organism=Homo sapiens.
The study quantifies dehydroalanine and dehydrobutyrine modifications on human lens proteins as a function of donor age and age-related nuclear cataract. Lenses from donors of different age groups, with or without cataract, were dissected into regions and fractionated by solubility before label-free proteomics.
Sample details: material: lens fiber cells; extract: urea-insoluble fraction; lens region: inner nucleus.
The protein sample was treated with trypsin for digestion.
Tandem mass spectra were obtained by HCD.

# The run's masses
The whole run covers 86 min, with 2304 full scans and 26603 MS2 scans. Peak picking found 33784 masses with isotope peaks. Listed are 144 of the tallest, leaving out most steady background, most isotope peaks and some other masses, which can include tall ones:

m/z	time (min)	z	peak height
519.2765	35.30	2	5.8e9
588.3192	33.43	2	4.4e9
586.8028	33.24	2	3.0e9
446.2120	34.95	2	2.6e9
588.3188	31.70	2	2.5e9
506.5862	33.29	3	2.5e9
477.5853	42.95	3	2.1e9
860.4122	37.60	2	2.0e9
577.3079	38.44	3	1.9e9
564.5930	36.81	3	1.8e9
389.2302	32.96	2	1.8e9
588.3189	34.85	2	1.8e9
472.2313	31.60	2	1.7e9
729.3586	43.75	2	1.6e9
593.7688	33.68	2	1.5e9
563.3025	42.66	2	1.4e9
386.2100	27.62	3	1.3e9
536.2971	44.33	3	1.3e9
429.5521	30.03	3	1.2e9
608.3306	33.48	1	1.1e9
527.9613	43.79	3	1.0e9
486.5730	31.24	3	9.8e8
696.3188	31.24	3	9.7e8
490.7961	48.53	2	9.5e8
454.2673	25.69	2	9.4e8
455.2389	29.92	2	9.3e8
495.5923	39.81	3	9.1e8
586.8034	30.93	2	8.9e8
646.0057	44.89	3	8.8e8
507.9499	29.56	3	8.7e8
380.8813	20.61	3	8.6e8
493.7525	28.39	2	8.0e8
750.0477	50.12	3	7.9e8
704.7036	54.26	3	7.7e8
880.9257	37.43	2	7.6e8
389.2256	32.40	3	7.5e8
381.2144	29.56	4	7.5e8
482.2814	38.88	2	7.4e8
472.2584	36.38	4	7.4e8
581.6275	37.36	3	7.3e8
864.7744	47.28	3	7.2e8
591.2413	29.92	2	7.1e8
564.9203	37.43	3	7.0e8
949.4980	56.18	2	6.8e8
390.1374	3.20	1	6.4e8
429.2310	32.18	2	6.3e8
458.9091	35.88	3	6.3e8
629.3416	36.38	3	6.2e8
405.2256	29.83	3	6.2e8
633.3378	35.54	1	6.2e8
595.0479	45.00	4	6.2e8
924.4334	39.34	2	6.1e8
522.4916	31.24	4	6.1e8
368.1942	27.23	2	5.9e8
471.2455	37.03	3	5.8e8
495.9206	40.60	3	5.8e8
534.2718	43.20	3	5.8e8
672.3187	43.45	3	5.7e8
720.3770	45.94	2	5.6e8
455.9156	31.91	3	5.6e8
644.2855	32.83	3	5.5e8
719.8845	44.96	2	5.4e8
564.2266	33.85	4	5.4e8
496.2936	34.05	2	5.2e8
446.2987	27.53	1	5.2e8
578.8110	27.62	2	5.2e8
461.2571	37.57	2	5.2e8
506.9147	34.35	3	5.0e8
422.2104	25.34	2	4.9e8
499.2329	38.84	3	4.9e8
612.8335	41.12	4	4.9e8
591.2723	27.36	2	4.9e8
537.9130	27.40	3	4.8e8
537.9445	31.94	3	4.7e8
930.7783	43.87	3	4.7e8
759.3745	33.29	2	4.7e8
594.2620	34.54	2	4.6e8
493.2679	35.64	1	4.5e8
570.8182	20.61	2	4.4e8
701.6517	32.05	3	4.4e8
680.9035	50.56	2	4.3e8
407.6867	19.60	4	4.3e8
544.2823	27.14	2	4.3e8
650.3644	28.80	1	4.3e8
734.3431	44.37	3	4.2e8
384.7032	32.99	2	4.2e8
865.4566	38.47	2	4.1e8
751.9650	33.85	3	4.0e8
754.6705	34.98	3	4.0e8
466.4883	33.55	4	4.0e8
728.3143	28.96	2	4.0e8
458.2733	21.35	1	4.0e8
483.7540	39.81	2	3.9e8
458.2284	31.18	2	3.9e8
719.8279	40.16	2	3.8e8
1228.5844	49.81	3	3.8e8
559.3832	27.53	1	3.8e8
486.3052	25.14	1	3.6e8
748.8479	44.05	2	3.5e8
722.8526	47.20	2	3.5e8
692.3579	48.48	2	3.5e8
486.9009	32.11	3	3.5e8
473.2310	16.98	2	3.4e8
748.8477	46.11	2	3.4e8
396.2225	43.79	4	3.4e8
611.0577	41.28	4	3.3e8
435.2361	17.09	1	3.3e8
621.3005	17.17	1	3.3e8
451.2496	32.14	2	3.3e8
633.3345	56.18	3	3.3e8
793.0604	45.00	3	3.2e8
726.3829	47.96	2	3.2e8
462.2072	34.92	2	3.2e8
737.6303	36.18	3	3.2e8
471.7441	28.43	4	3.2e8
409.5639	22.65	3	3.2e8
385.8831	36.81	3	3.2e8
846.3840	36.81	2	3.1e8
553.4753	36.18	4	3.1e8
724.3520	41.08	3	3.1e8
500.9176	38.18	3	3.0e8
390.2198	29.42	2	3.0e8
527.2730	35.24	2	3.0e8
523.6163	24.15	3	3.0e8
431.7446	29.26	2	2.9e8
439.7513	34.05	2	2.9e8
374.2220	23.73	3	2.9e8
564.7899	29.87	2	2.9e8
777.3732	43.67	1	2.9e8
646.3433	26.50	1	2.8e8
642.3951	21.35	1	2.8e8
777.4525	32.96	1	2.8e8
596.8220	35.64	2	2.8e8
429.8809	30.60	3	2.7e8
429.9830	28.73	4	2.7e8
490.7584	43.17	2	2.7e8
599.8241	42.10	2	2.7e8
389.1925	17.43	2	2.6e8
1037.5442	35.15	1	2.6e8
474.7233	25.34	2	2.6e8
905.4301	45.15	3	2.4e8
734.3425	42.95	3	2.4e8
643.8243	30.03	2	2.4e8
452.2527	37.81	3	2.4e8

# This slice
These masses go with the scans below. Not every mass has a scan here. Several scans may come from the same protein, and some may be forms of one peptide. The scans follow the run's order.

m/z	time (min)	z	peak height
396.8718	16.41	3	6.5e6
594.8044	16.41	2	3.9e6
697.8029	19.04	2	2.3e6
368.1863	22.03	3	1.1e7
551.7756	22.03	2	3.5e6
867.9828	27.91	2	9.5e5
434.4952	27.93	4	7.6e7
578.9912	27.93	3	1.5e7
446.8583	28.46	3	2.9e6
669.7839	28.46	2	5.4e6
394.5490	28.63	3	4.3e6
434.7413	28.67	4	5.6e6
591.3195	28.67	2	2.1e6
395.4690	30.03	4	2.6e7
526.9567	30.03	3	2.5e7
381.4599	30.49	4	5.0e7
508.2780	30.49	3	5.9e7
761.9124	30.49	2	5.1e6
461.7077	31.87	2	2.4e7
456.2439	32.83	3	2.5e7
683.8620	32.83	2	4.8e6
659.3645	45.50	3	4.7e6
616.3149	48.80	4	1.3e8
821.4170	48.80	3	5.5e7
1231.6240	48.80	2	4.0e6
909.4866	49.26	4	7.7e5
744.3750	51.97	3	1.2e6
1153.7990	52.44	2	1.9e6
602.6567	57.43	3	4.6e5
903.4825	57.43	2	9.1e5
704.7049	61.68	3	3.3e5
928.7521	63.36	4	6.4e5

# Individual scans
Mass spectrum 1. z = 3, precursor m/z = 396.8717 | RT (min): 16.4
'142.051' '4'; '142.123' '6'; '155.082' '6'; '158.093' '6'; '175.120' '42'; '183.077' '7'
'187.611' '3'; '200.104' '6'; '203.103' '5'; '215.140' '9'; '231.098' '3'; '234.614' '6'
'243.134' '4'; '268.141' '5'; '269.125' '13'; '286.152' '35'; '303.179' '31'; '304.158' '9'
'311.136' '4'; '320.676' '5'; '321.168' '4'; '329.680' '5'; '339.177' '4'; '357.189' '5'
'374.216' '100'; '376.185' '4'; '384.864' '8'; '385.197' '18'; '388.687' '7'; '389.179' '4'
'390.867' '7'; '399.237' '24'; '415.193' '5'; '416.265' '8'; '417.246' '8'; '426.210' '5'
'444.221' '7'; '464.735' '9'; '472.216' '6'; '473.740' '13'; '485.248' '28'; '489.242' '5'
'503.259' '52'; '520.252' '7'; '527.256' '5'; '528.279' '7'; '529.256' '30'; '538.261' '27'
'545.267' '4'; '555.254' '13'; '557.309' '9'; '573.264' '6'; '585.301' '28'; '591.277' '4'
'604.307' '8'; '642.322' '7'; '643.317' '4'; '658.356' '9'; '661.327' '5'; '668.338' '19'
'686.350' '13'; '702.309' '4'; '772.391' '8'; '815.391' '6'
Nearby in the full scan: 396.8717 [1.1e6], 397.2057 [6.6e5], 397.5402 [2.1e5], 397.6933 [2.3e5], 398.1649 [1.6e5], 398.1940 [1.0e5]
Peak identities:
158.093  y1-17
175.120  y1
187.611  y3^2
200.104  int. AQ
203.103  int. TE-28
215.140  a2
231.098  int. TE
243.134  b2
286.152  y2-17
303.179  y2
357.189  y3-17
374.216  y3
390.867  prec-18^3
399.237  b3
415.193  int. ERQ[Deamidated]
444.221  int. RQ[Deamidated]GT
464.735  y8-18^2
472.216  int. ERQ[Deamidated]G
473.740  y8^2
485.248  y4-18
503.259  y4
528.279  b4
529.256  y9-18^2
538.261  y9^2
557.309  a5
585.301  b5
604.307  y5
643.317  y6-18
658.356  a6
661.327  y6
668.338  b6-18
686.350  b6
815.391  b7
Ranking:
#1 LERQ[Deamidated]GTEAQR: high

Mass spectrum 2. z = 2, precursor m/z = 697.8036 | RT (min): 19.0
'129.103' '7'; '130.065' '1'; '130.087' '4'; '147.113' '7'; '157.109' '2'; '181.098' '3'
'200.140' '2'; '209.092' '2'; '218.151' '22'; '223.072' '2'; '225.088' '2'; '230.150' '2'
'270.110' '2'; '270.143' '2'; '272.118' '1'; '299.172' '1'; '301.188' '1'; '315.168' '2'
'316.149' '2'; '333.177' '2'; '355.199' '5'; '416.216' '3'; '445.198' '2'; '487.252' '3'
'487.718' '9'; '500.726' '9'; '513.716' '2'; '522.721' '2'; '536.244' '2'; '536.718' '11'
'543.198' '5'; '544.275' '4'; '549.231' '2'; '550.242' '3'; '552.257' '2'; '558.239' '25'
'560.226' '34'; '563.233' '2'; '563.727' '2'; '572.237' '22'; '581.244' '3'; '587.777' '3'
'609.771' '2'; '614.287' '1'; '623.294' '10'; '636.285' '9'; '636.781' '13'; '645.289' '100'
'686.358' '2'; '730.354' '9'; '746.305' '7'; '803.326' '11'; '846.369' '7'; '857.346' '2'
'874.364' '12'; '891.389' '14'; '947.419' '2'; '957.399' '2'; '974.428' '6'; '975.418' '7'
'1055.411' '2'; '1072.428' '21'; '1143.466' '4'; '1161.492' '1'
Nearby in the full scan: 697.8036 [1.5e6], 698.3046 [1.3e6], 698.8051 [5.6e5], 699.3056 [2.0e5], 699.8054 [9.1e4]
Peak identities:
129.103  y1-18
130.087  y1-17
147.113  y1
200.140  y2-18
218.151  y2
315.168  y3-18
316.149  y3-17
333.177  y3
445.198  b3
543.198  b4-17
560.226  b4
746.305  b5
803.326  b6
846.369  a7
874.364  b7
Ranking:
#1 RC[Carbamidomethyl]QDWGAM[Carbamidomethyl]DAK: medium

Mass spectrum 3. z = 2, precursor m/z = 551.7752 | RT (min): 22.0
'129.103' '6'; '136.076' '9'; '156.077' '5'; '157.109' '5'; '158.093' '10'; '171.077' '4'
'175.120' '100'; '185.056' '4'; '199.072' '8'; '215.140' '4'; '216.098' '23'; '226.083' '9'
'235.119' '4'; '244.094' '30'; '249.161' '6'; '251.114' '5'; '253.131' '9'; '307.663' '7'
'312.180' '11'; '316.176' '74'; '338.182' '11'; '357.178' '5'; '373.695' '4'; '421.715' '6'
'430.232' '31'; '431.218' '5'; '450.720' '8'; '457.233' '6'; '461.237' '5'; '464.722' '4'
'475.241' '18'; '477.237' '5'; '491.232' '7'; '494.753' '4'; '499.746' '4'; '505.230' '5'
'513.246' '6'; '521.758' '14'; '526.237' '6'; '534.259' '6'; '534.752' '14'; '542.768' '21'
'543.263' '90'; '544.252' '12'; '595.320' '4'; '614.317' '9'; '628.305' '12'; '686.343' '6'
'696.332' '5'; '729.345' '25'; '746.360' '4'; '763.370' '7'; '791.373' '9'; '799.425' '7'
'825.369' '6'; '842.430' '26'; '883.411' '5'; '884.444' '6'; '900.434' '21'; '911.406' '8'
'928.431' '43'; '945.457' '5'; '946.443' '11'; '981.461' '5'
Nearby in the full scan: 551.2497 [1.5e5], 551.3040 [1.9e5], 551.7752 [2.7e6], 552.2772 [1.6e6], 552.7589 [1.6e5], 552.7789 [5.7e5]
Peak identities:
136.076  imm. Y
157.109  y1-18
158.093  y1-17
175.120  y1
216.098  a2
226.083  b2-18
244.094  b2
307.663  y4-17^2
312.180  y2
316.176  y4^2
357.178  b3
373.695  y5^2
421.715  y6-17^2
430.232  y6^2
457.233  y3-18
464.722  b7^2
475.241  y3
494.753  y7^2
542.768  prec-18^2
543.263  prec-17^2
614.317  y4-17
628.305  b5
729.345  y5-17
791.373  b6
842.430  y6-17
900.434  a7
911.406  b7-17
928.431  b7
Ranking:
#1 NELDRYHR: high

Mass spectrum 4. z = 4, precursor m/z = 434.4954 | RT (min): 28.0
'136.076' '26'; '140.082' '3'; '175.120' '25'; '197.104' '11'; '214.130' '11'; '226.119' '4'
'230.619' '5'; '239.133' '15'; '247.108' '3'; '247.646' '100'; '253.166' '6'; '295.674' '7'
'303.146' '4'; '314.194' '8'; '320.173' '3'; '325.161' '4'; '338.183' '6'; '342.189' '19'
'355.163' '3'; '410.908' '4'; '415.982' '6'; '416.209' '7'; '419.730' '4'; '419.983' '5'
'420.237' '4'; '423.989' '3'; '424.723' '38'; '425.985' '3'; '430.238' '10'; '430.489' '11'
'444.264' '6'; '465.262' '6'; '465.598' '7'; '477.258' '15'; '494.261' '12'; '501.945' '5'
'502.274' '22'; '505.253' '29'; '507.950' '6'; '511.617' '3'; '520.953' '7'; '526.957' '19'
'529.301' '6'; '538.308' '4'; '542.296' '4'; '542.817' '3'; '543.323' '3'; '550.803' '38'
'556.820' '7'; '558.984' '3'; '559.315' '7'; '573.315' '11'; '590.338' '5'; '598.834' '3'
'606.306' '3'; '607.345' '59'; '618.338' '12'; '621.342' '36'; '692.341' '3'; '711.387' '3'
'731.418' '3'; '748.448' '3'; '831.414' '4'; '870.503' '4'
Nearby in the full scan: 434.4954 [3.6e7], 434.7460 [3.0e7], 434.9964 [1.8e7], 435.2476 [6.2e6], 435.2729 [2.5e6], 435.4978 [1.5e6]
Peak identities:
136.076  imm. Y
175.120  y1
197.104  b2-17
214.130  b2
226.119  int. PQ
239.133  y3-17^2
247.646  y3^2
314.194  a3
320.173  int. YR
325.161  b3-17
342.189  b3
355.163  int. PQE
410.908  y9^3
416.209  y6-17^2
420.237  y12^4
424.723  y6^2
430.238  prec-17^4
430.489  prec-17^4+i
444.264  b7^2
465.262  y10^3
465.598  y10^3+i
477.258  y3-17
494.261  y7-17^2
505.253  b4
507.950  y11^3
520.953  b12^3
550.803  y8-17^2
556.820  b9^2
559.315  y8^2
590.338  a5
606.306  y4-17
607.345  y9-17^2
618.338  b5
621.342  b10^2
731.418  b6
831.414  y6-17
870.503  b7-17
Ranking:
#1 GRQYLLRPQEYRR: high

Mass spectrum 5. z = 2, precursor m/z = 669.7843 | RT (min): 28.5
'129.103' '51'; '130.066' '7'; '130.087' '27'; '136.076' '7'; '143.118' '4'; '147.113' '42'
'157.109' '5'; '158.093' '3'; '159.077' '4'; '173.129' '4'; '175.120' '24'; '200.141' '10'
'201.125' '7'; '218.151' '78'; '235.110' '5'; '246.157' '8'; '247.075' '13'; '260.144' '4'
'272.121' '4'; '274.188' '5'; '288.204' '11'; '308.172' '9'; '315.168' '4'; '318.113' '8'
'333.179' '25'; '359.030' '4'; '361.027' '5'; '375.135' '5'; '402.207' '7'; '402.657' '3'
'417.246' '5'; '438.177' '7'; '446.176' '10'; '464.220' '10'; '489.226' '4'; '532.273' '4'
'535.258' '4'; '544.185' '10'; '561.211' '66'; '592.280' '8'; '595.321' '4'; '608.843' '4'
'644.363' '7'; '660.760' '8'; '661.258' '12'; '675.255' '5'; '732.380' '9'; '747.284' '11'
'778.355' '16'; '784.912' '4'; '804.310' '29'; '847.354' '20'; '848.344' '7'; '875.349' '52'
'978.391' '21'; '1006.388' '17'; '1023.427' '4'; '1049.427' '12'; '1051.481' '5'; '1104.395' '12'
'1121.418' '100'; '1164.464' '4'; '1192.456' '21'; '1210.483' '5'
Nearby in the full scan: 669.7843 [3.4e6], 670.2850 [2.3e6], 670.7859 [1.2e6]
Peak identities:
129.103  y1-18
130.087  y1-17
147.113  y1
200.141  y2-18
201.125  y2-17
218.151  y2
247.075  int. MD
315.168  y3-18
318.113  int. AMD
333.179  y3
375.135  int. GAMD
402.657  b6^2
438.177  b7^2
446.176  b3
464.220  y4
535.258  y5
544.185  b4-17
561.211  b4
592.280  y6
747.284  b5
778.355  y7
804.310  b6
847.354  a7
875.349  b7
978.391  a8
1006.388  b8
1104.395  b9-17
1121.418  b9
1164.464  y10-18
1192.456  b10
Ranking:
#1 RC[Carbamidomethyl]Q[Deamidated]DWGAMDAK: high

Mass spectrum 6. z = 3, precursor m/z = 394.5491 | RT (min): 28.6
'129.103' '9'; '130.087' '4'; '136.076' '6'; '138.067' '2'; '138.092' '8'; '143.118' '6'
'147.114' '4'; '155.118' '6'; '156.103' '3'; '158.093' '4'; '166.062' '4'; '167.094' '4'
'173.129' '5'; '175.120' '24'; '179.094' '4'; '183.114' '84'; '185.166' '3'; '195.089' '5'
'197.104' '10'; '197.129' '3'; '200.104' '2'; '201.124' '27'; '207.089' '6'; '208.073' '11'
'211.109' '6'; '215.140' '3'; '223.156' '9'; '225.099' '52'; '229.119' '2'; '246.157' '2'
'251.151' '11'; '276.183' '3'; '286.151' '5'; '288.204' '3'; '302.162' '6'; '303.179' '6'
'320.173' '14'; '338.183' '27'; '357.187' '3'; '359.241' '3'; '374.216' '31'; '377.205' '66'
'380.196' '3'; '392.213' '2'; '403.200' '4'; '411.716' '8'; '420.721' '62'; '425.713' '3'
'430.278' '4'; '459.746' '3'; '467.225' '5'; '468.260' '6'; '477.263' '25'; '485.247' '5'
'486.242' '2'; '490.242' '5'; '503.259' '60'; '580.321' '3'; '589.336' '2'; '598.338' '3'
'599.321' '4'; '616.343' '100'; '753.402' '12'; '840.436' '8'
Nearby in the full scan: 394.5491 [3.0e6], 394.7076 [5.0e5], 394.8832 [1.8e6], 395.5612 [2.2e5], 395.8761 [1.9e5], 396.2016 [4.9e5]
Peak identities:
158.093  y1-17
175.120  y1
197.104  int. SH-28
200.104  int. AQ
201.124  a2
207.089  int. SH-18
211.109  b2-18
223.156  int. HL-28
225.099  int. SH
229.119  b2
251.151  int. HL
286.151  y2-17
303.179  y2
320.173  int. LSH-18
338.183  int. LSH
357.187  y3-17
374.216  y3
377.205  y6^2
380.196  int. HLQ[Deamidated]
411.716  y7-18^2
420.721  y7^2
467.225  int. SHLQ[Deamidated]
468.260  y8-18^2
477.263  y8^2
485.247  y4-18
503.259  y4
599.321  y5-17
616.343  y5
753.402  y6
840.436  y7
Ranking:
#1 EVLSHLQ[Deamidated]AQR: high

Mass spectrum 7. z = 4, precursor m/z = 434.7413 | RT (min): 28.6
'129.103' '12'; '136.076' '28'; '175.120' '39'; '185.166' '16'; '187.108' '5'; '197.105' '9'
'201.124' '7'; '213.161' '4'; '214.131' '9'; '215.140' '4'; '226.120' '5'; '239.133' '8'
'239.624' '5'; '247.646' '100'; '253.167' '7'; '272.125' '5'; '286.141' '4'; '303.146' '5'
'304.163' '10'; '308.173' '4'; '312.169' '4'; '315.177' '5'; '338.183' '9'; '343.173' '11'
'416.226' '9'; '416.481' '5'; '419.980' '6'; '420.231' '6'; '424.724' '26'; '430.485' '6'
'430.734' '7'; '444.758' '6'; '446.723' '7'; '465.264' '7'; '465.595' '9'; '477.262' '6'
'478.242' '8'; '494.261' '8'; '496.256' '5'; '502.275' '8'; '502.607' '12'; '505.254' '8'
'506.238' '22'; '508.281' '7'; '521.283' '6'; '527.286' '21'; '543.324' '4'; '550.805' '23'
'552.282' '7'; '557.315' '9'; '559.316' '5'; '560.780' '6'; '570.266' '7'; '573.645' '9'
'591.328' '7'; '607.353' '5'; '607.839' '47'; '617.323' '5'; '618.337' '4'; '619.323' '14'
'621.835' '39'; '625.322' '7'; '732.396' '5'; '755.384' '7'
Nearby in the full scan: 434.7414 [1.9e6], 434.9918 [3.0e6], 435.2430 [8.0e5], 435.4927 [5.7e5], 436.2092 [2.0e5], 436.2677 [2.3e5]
Relative to scan 4, the neutral mass is about 0.98 Da heavier. Shared peaks include scan 4's b2, y1, y3^2, y6^2, y8^2 and y10^3. Moved by the same mass, divided by the ion's charge: scan 4's b3 to 343.173, b4 to 506.238, b5 to 619.323, b7^2 to 444.758, b9^2 to 557.315.
Peak identities:
136.076  imm. Y
175.120  y1
197.105  b2-17
214.131  b2
226.120  int. PQ
239.133  y3-17^2
247.646  y3^2
312.169  y4^2
315.177  a3
343.173  b3
424.724  y6^2
430.485  prec-17^4
430.734  prec-17^4+i
444.758  b7^2
465.264  y10^3
465.595  y10^3+i
477.262  y3-17
478.242  a4
494.261  y7-17^2
506.238  b4
508.281  y11^3
521.283  b12^3
550.805  y8-17^2
557.315  b9^2
559.316  y8^2
591.328  a5
607.353  y9-17^2
619.323  b5
621.835  b10^2
Ranking:
#1 GRQ[Deamidated]YLLRPQEYRR: high

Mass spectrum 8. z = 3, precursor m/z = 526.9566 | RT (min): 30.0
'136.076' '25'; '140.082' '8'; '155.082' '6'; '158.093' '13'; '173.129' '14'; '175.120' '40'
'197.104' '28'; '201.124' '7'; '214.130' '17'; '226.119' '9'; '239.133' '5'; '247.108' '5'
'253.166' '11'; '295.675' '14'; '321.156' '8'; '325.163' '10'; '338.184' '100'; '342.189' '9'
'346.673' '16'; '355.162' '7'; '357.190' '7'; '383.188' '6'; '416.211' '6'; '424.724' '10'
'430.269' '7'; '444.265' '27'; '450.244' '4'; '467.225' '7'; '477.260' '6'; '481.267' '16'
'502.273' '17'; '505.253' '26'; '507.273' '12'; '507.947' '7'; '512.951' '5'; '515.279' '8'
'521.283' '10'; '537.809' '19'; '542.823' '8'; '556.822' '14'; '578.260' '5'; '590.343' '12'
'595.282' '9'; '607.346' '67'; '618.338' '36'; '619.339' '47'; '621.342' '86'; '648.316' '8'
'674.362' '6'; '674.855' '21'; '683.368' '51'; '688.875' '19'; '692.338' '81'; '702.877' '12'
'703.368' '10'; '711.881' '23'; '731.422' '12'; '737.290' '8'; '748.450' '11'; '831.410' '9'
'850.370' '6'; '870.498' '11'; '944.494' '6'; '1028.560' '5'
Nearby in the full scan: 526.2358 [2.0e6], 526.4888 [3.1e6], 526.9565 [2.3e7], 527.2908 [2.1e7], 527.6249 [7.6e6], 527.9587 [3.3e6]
Against scan 4, this peptide measures about 156.10 Da lighter. Recurring here: scan 4's b3, b4, b5, b6, b7^2, b9^2, b10^2 and y1. Moved by the same mass, divided by the ion's charge: that scan's y6^2 to 346.673 (y5^2 here), y8^2 to 481.267 (y7^2 here).
Peak identities:
136.076  imm. Y
158.093  y1-17
175.120  y1
197.104  b2-17
214.130  b2
226.119  int. PQ
321.156  y2-17
325.163  b3-17
338.184  y2
342.189  b3
346.673  y5^2
355.162  int. PQE
416.211  y6-17^2
424.724  y6^2
444.265  b7^2
467.225  y3
477.260  a4
481.267  y7^2
505.253  b4
507.947  y11^3
521.283  prec-17^3
537.809  y8^2
556.822  b9^2
578.260  y4-17
590.343  a5
595.282  y4
618.338  b5
619.339  y9^2
621.342  b10^2
674.362  y10-18^2
674.855  y10-17^2
683.368  y10^2
692.338  y5
702.877  b11^2
731.422  b6
831.410  y6-17
870.498  b7-17
944.494  y7-17
Ranking:
#1 GRQYLLRPQEYR: high

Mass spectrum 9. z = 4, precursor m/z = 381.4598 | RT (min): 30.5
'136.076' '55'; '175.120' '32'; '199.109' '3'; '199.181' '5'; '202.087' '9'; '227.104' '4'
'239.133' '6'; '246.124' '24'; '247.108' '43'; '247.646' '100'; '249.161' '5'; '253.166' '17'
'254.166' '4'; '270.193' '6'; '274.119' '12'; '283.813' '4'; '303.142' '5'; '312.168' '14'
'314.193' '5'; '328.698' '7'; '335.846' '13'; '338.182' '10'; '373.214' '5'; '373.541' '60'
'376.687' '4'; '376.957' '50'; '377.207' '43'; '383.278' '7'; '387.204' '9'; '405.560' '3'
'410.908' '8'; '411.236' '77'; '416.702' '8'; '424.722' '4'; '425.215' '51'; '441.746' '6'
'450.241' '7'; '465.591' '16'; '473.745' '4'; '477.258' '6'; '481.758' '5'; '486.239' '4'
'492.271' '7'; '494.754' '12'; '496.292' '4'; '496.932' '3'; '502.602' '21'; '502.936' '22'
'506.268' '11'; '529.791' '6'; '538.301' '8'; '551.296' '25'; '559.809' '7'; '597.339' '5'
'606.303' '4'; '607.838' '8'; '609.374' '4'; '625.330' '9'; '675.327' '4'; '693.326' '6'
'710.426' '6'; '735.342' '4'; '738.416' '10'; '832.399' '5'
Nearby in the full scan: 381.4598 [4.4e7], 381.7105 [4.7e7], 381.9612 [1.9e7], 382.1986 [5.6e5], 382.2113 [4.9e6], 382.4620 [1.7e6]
Against scan 7, this peptide measures about 213.13 Da lighter. Shared peaks include scan 7's y1, y3^2 and y4^2. Moved by the same mass, divided by the ion's charge: scan 7's b12^3 to 450.241 (b10^3 here).
Peak identities:
136.076  imm. Y
175.120  y1
199.109  int. PQ[Deamidated]-28
227.104  int. PQ[Deamidated]
239.133  y3-17^2
247.646  y3^2
270.193  int. LR
274.119  b2-18
283.813  y6^3
312.168  y4^2
314.193  y2-17
328.698  b5-18^2
335.846  y7^3
373.541  y8^3
376.687  y5^2
376.957  prec-18^4
377.207  prec-17^4
383.278  int. LLR
387.204  b3-18
411.236  y9^3
416.702  y6-17^2
425.215  y6^2
441.746  b7-18^2
450.241  b10^3
465.591  y10^3
477.258  y3-17
494.754  y7-17^2
496.292  int. LRPQ[Deamidated]
506.268  b8-18^2
551.296  y8-17^2
559.809  y8^2
606.303  y4-17
607.838  y9-17^2
735.342  y5-17
832.399  y6-17
Ranking:
#1 QYLLRPQ[Deamidated]EYRR: high

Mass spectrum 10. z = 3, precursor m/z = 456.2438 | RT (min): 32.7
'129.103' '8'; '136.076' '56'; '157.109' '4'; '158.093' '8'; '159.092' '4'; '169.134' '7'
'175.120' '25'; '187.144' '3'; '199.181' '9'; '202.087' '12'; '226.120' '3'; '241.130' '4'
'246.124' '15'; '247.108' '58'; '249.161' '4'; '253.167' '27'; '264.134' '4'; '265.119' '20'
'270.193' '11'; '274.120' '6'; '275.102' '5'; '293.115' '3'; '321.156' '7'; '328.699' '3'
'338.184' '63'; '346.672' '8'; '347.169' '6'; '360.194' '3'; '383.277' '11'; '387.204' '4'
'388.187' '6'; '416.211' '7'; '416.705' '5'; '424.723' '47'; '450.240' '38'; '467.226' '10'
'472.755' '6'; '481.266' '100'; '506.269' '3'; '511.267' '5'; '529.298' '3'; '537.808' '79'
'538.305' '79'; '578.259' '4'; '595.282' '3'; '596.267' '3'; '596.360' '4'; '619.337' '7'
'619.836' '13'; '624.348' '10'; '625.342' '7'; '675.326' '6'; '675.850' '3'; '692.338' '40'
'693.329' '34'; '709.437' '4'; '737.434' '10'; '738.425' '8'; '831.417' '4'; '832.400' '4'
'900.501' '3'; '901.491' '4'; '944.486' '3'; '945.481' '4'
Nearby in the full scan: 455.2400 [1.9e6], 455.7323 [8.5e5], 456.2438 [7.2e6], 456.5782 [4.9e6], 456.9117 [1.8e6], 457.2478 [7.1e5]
Against scan 8, the neutral mass is about 212.14 Da lighter. The peaks in common include that scan's y3, y4, y5, y5^2, y6^2, y7^2, y8^2 and y9^2. Shifted by that mass: scan 8's b4 to 293.115 (b2 here).
Peak identities:
136.076  imm. Y
157.109  y1-18
158.093  y1-17
175.120  y1
226.120  int. PQ
265.119  a2
270.193  int. LR
275.102  b2-18
293.115  b2
321.156  y2-17
338.184  y2
346.672  y5^2
383.277  int. LLR
388.187  b3-18
416.211  y6-17^2
424.723  y6^2
450.240  prec-18^3
467.226  y3
472.755  y7-17^2
481.266  y7^2
506.269  b8-18^2
511.267  int. RPQE
529.298  y8-17^2
537.808  y8^2
538.305  y8^2+i
578.259  y4-17
595.282  y4
619.337  y9^2
692.338  y5
831.417  y6-17
900.501  b7
Ranking:
#1 Q[Deamidated]YLLRPQEYR: fairly high

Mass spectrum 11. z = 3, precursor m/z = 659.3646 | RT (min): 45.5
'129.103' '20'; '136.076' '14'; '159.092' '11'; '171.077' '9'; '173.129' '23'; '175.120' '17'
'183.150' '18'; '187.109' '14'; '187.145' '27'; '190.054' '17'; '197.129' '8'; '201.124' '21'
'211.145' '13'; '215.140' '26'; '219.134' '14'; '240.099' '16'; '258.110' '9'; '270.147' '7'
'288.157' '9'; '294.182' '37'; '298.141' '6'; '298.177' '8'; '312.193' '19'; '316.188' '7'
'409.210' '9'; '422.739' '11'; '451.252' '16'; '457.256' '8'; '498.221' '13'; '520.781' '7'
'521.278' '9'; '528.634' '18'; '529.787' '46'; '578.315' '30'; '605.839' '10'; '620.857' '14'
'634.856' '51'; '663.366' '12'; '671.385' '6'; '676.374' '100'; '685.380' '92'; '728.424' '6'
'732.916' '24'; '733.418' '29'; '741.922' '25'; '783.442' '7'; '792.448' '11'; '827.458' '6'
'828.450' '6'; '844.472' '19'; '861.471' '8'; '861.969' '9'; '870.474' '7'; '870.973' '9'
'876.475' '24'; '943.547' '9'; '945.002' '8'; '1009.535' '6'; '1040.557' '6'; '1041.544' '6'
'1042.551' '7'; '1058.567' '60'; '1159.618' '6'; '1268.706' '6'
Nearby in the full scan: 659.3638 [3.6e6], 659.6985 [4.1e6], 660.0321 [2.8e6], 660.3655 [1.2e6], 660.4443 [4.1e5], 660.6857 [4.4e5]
Peak identities:
129.103  y1-18
Ranking:
#1 KQHLVEVRSMAN[Deamidated]PPAAVK: very low
#2 KQ[Deamidated]HLVEVRSMANPPAAVK: very low

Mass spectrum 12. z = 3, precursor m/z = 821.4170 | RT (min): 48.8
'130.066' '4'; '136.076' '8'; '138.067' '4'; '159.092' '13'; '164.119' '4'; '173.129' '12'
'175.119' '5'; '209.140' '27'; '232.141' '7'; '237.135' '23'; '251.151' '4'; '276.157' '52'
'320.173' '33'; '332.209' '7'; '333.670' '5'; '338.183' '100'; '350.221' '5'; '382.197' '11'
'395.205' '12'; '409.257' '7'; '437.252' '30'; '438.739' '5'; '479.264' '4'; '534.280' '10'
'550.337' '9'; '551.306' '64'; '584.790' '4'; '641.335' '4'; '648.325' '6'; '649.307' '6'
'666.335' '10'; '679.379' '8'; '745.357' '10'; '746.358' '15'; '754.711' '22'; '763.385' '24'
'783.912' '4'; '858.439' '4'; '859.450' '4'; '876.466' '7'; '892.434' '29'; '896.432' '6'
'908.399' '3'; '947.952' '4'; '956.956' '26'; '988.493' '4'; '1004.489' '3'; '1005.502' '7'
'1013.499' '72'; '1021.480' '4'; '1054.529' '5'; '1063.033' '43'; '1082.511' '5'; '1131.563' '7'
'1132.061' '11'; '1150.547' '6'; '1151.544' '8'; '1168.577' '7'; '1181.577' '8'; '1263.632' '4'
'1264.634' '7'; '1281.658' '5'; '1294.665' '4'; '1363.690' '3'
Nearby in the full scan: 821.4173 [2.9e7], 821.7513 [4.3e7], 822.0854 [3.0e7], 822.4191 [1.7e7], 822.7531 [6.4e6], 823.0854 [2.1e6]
Peak identities:
136.076  imm. Y
159.092  imm. W
173.129  a2
175.119  y1
209.140  int. HV-28
232.141  y2
237.135  int. HV
251.151  int. LH
276.157  y4^2
320.173  b3-18
333.670  y5^2
338.183  b3
350.221  int. LHV
382.197  y6^2
409.257  a4
437.252  b4
438.739  y7^2
479.264  int. HVLE
534.280  y4-17
550.337  b5
551.306  y4
584.790  y9^2
641.335  y10^2
649.307  y5-17
666.335  y5
679.379  b6
746.358  y6-17
754.711  y18^3
763.385  y6
783.912  y12^2
859.450  y7-17
876.466  y7
892.434  y14^2
896.432  b8
947.952  b16-17^2
956.956  y15^2
988.493  y8-17
1004.489  y16-18^2
1013.499  y16^2
1054.529  y17-17^2
1063.033  y17^2
1082.511  b9
1131.563  y18^2
1132.061  y18^2+i
1151.544  y9-17
1168.577  y9
1181.577  b10
1264.634  y10-17
1281.658  y10
1294.665  b11
Ranking:
#1 SLHVLEGC[Carbamidomethyl]WVLYELPN[Deamidated]YRGR: high

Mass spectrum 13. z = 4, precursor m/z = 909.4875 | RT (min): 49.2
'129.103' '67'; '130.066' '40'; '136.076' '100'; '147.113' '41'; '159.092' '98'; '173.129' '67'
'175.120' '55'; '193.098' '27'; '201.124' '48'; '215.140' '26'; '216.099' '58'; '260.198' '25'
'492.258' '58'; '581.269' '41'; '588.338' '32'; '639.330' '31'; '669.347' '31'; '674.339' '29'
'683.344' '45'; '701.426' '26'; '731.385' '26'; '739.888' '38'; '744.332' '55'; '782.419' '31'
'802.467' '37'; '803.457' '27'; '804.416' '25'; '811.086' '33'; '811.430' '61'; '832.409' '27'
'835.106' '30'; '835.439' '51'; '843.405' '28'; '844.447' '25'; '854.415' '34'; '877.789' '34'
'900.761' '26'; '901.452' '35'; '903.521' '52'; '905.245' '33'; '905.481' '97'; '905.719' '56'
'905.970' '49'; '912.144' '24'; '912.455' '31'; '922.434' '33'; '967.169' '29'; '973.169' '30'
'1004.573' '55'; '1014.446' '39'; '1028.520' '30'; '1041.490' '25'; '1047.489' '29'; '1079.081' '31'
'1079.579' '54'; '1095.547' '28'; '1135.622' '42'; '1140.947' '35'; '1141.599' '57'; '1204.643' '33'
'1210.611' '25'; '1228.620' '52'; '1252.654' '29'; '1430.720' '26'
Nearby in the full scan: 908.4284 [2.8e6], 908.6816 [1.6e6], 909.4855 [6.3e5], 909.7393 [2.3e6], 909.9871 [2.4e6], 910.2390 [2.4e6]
Peak identities:
129.103  y1-18
147.113  y1
216.099  b2
260.198  y2
588.338  y5
674.339  b12-18^2
683.344  b12^2
701.426  y6
739.888  b13^2
802.467  y7
811.086  b21^3
877.789  b23^3
903.521  y8
1004.573  y9
1028.520  b9
1079.081  y19^2
1079.579  y19^2+i
1135.622  y20^2
1141.599  b10
1204.643  y11
1210.611  b11-18
1228.620  b11
Ranking:
#1 SQLEEGREVLSHLQAQRVELQAQ[Deamidated]TTTLEQAIK: very low
#2 SQLEEGREVLSHLQ[Deamidated]AQRVELQAQTTTLEQAIK: very low
#3 SQLEEGREVLSHLQAQRVELQ[Deamidated]AQTTTLEQAIK: very low
#4 SQLEEGREVLSHLQAQ[Deamidated]RVELQAQTTTLEQAIK: very low
The peaks do not settle the modification site.

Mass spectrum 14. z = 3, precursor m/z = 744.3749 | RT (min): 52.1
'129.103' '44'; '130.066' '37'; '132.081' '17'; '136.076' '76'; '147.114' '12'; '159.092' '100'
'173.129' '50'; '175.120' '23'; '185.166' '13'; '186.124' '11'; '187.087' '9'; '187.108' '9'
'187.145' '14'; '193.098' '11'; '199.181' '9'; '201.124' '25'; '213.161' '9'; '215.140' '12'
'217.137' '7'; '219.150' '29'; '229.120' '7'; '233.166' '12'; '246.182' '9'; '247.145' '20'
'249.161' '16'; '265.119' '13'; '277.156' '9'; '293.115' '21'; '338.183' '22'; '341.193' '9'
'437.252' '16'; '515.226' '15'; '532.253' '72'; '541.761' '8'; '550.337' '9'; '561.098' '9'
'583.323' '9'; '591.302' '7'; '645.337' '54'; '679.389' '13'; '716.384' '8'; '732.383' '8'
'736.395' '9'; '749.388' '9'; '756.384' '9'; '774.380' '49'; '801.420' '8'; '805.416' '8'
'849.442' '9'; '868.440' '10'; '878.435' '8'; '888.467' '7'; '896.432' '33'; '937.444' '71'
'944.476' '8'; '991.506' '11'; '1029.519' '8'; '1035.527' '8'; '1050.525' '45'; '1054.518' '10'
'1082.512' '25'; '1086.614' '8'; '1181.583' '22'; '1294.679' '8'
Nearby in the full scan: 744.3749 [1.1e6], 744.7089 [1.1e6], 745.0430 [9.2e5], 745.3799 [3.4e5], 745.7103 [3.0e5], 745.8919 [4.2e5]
Relative to scan 12, the neutral mass is about 231.13 Da lighter. Recurring here: scan 12's b3, b4, b5, b8, b9, b10 and y1. Moved by the same mass: scan 12's y6 to 532.253 (y4 here), y7 to 645.337 (y5 here), y9 to 937.444 (y7 here), y10 to 1050.525 (y8 here).
Peak identities:
136.076  imm. Y
159.092  imm. W
173.129  a2
175.120  y1
185.166  int. VL-28
201.124  b2
213.161  int. VL
249.161  int. LY-28
265.119  int. YE-28
277.156  int. LY
293.115  int. YE
338.183  b3
437.252  b4
515.226  y4-17
532.253  y4
541.761  b9^2
550.337  b5
645.337  y5
736.395  b7
774.380  y6
868.440  a8
896.432  b8
937.444  y7
1050.525  y8
1054.518  a9
1082.512  b9
1181.583  b10
Ranking:
#1 SLHVLEGC[Carbamidomethyl]WVLYELPN[Ammonia-loss]YR: medium

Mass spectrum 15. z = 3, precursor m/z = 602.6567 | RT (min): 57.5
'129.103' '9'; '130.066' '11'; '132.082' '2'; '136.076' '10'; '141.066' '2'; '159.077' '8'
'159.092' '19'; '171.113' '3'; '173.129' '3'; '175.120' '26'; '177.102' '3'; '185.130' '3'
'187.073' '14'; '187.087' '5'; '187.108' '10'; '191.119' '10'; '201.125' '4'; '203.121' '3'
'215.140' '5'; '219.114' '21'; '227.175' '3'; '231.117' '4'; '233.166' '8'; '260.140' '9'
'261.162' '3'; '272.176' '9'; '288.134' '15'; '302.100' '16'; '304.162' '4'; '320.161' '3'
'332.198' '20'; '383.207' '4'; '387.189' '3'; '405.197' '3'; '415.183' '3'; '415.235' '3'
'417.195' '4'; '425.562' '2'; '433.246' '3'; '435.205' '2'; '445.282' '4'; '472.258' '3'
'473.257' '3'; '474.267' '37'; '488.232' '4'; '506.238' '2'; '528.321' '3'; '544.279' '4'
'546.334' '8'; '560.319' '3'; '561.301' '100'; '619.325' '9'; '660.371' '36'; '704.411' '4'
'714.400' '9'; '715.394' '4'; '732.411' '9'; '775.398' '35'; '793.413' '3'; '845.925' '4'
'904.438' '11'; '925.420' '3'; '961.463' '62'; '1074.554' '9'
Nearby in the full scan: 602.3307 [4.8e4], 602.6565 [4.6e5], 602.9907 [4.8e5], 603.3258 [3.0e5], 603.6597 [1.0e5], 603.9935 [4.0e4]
Peak identities:
159.077  int. GE-28
159.092  imm. W
171.113  int. IG
175.120  y1
185.130  int. AL
187.073  int. GE
187.108  int. VS
191.119  a2
215.140  int. IT
219.114  b2
227.175  int. LI
260.140  int. TW-28
288.134  int. TW
302.100  int. GEN[Deamidated]
304.162  y2
332.198  b3
387.189  int. SGLQ[Deamidated]
415.183  int. IGEN[Deamidated]
445.282  b4
474.267  y4
528.321  b5-18
544.279  y5-17
546.334  b5
561.301  y5
660.371  y6
704.411  a6
714.400  b6-18
732.411  b6
775.398  y7
904.438  y8
961.463  y9
1074.554  y10
Ranking:
#1 FALITWIGEN[Deamidated]VSGLQ[Deamidated]R: high

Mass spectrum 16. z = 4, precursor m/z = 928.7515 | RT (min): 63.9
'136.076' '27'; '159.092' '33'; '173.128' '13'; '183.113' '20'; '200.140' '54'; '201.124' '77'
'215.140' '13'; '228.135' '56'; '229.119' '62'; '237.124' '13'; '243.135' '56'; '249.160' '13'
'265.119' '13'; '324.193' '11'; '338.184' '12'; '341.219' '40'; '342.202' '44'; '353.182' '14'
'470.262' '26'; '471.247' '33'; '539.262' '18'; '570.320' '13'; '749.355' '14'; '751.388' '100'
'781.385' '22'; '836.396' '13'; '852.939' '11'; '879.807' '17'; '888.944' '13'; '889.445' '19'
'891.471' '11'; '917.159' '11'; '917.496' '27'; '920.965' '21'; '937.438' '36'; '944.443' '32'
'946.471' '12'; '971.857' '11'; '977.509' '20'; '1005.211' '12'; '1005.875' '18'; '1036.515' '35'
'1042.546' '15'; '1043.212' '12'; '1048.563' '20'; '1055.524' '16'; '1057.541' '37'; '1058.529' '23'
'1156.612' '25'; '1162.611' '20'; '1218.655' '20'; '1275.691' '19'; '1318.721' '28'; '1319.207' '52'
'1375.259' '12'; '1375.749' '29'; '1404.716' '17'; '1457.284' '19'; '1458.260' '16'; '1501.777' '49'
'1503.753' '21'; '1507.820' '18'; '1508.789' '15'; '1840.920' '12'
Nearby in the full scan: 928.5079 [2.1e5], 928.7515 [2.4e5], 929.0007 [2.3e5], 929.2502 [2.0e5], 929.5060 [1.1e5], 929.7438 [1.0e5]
Peak identities:
136.076  imm. Y
200.140  int. VQ-28
201.124  a2
215.140  int. LE-28
228.135  int. VQ
229.119  b2
237.124  int. TY-28
243.135  int. LE
265.119  int. TY
324.193  b3-18
342.202  b3
353.182  int. PPAS
470.262  int. LEVQ
471.247  b4
570.320  b5
749.355  y6
751.388  y14^2
836.396  y7
917.159  y25^3
917.496  y25^3+i
920.965  y17^2
937.438  y8
977.509  y18^2
1005.211  y27^3
1036.515  y9
1057.541  b9-18
1058.529  b9-17
1162.611  b10
1218.655  y22^2
1275.691  b11
1318.721  y24^2
1375.259  y25^2
1375.749  y25^2+i
1404.716  y13
1501.777  y14
1840.920  y17
Ranking:
#1 N[Deamidated]LLEVQTYISILQQIIHTTPPASIVTSGMREEK via the M+1 peak: low
#2 NLLEVQTYISILQ[Deamidated]QIIHTTPPASIVTSGMREEK via the M+1 peak: low

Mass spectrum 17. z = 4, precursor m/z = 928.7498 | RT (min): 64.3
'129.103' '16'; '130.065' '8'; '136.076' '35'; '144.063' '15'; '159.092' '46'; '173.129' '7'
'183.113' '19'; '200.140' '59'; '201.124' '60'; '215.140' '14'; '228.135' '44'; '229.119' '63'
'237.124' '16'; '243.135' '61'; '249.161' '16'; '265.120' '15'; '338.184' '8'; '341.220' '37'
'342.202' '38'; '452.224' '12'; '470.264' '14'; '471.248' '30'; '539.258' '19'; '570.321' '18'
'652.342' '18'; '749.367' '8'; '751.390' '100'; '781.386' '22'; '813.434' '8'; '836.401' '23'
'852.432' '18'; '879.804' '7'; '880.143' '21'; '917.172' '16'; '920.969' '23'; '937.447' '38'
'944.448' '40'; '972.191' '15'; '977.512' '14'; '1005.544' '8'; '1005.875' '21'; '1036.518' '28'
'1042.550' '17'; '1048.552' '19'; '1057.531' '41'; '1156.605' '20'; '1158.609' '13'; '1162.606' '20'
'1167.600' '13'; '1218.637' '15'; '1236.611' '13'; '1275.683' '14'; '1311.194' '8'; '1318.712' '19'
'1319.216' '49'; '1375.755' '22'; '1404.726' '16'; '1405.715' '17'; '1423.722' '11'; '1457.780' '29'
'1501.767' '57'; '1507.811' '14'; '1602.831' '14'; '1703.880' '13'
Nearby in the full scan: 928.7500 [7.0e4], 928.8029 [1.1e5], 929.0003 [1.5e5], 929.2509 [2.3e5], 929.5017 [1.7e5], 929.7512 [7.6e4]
Peak identities:
129.103  y1-18
136.076  imm. Y
173.129  int. IS-28
183.113  int. IS-18
200.140  a2
201.124  int. IS
215.140  int. LE-28
228.135  b2
229.119  int. EV
237.124  int. TY-28
243.135  int. LE
265.120  int. TY
341.220  b3
342.202  int. LEV
470.264  b4
749.367  y6
751.390  y14^2
836.401  y7
852.432  y16^2
879.804  y24^3
880.143  y24^3+i
920.969  y17^2
937.447  y8
977.512  y18^2
1005.544  y27^3
1005.875  y27^3+i
1036.518  y9
1162.606  y21^2
1218.637  y11-18
1236.611  y11
1275.683  y23^2
1319.216  y24^2
1375.755  y25^2
1404.726  y13
1501.767  y14
1507.811  y27^2
1602.831  y15
1703.880  y16
Ranking:
#1 NLLEVQTYISILQQ[Deamidated]IIHTTPPASIVTSGMREEK via the M+1 peak: low
#2 N[Deamidated]LLEVQTYISILQQIIHTTPPASIVTSGMREEK via the M+1 peak: very low

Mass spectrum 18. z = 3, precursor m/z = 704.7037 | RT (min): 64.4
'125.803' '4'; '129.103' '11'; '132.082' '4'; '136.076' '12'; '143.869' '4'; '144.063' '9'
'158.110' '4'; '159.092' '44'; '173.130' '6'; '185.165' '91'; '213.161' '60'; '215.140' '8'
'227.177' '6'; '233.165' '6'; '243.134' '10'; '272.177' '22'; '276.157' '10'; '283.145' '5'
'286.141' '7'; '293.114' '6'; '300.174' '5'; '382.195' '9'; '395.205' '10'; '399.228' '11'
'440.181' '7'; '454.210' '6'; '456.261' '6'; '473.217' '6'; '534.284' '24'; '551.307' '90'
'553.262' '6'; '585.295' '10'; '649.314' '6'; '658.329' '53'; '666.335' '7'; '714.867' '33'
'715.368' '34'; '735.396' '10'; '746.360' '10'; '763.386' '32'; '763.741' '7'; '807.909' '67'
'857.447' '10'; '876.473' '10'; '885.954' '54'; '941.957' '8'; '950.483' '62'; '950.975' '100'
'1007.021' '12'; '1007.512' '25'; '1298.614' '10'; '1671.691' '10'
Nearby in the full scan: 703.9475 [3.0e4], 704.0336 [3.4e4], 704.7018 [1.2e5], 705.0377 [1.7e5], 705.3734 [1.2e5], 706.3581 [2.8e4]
Peak identities: nothing assigned
Ranking: no confident match

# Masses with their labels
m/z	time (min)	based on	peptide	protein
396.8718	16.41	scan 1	LERQ[Deamidated]GTEAQR	BFSP1
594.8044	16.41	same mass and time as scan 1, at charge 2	LERQ[Deamidated]GTEAQR	BFSP1
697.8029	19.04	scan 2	RC[Carbamidomethyl]QDWGAM[Carbamidomethyl]DAK (uncertain)	CRYGC, if the peptide is right
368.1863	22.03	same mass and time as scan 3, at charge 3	NELDRYHR	BFSP1
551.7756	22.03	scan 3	NELDRYHR	BFSP1
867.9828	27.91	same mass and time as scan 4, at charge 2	GRQYLLRPQEYRR	CRYGC
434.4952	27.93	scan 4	GRQYLLRPQEYRR	CRYGC
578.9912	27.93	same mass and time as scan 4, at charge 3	GRQYLLRPQEYRR	CRYGC
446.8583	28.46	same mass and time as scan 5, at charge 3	RC[Carbamidomethyl]Q[Deamidated]DWGAMDAK	CRYGC
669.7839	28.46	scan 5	RC[Carbamidomethyl]Q[Deamidated]DWGAMDAK	CRYGC
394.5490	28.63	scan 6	EVLSHLQ[Deamidated]AQR	BFSP1
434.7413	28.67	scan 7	GRQ[Deamidated]YLLRPQEYRR	CRYGC
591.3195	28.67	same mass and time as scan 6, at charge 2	EVLSHLQ[Deamidated]AQR	BFSP1
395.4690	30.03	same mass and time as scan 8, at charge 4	GRQYLLRPQEYR	CRYGC
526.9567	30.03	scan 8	GRQYLLRPQEYR	CRYGC
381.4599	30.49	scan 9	QYLLRPQ[Deamidated]EYRR	CRYGC
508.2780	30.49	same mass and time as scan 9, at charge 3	QYLLRPQ[Deamidated]EYRR	CRYGC
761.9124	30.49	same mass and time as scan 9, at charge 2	QYLLRPQ[Deamidated]EYRR	CRYGC
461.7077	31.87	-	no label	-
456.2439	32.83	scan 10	Q[Deamidated]YLLRPQEYR	CRYGC
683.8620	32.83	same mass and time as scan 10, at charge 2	Q[Deamidated]YLLRPQEYR	CRYGC
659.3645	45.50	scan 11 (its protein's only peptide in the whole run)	KQHLVEVRSMAN[Deamidated]PPAAVK (only a guess)	DYNC1H1, if the peptide is right (rests on one peptide)
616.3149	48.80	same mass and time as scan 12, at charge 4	SLHVLEGC[Carbamidomethyl]WVLYELPN[Deamidated]YRGR	CRYGC
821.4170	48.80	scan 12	SLHVLEGC[Carbamidomethyl]WVLYELPN[Deamidated]YRGR	CRYGC
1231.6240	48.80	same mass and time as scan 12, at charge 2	SLHVLEGC[Carbamidomethyl]WVLYELPN[Deamidated]YRGR	CRYGC
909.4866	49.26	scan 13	SQLEEGREVLSHLQAQRVELQAQ[Deamidated]TTTLEQAIK (site uncertain)	BFSP1
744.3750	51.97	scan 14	SLHVLEGC[Carbamidomethyl]WVLYELPN[Ammonia-loss]YR (uncertain)	CRYGC, if the peptide is right
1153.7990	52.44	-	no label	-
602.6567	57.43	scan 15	FALITWIGEN[Deamidated]VSGLQ[Deamidated]R	COTL1
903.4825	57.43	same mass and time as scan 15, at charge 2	FALITWIGEN[Deamidated]VSGLQ[Deamidated]R	COTL1
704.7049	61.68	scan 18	no label	-
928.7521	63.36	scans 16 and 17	NLLEVQTYISILQQ[Deamidated]IIHTTPPASIVTSGMREEK via the M+1 peak (uncertain)	BFSP1, if the peptide is right

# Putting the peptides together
- Scans 1, 3, 6, 13 and 16: 5 peptides of Filensin (BFSP1, Q12934). These scans cover residues 109-118, 179-211, 223-254 and 304-311 of its 665 residues. Scan 17 may belong here too.
- Scans 4, 5, 7, 8, 9, 10 and 12: 6 peptides of Gamma-crystallin C (CRYGC, P07315). These scans cover residues 123-163 of its 174 residues. Scans 2 and 14 may belong here too.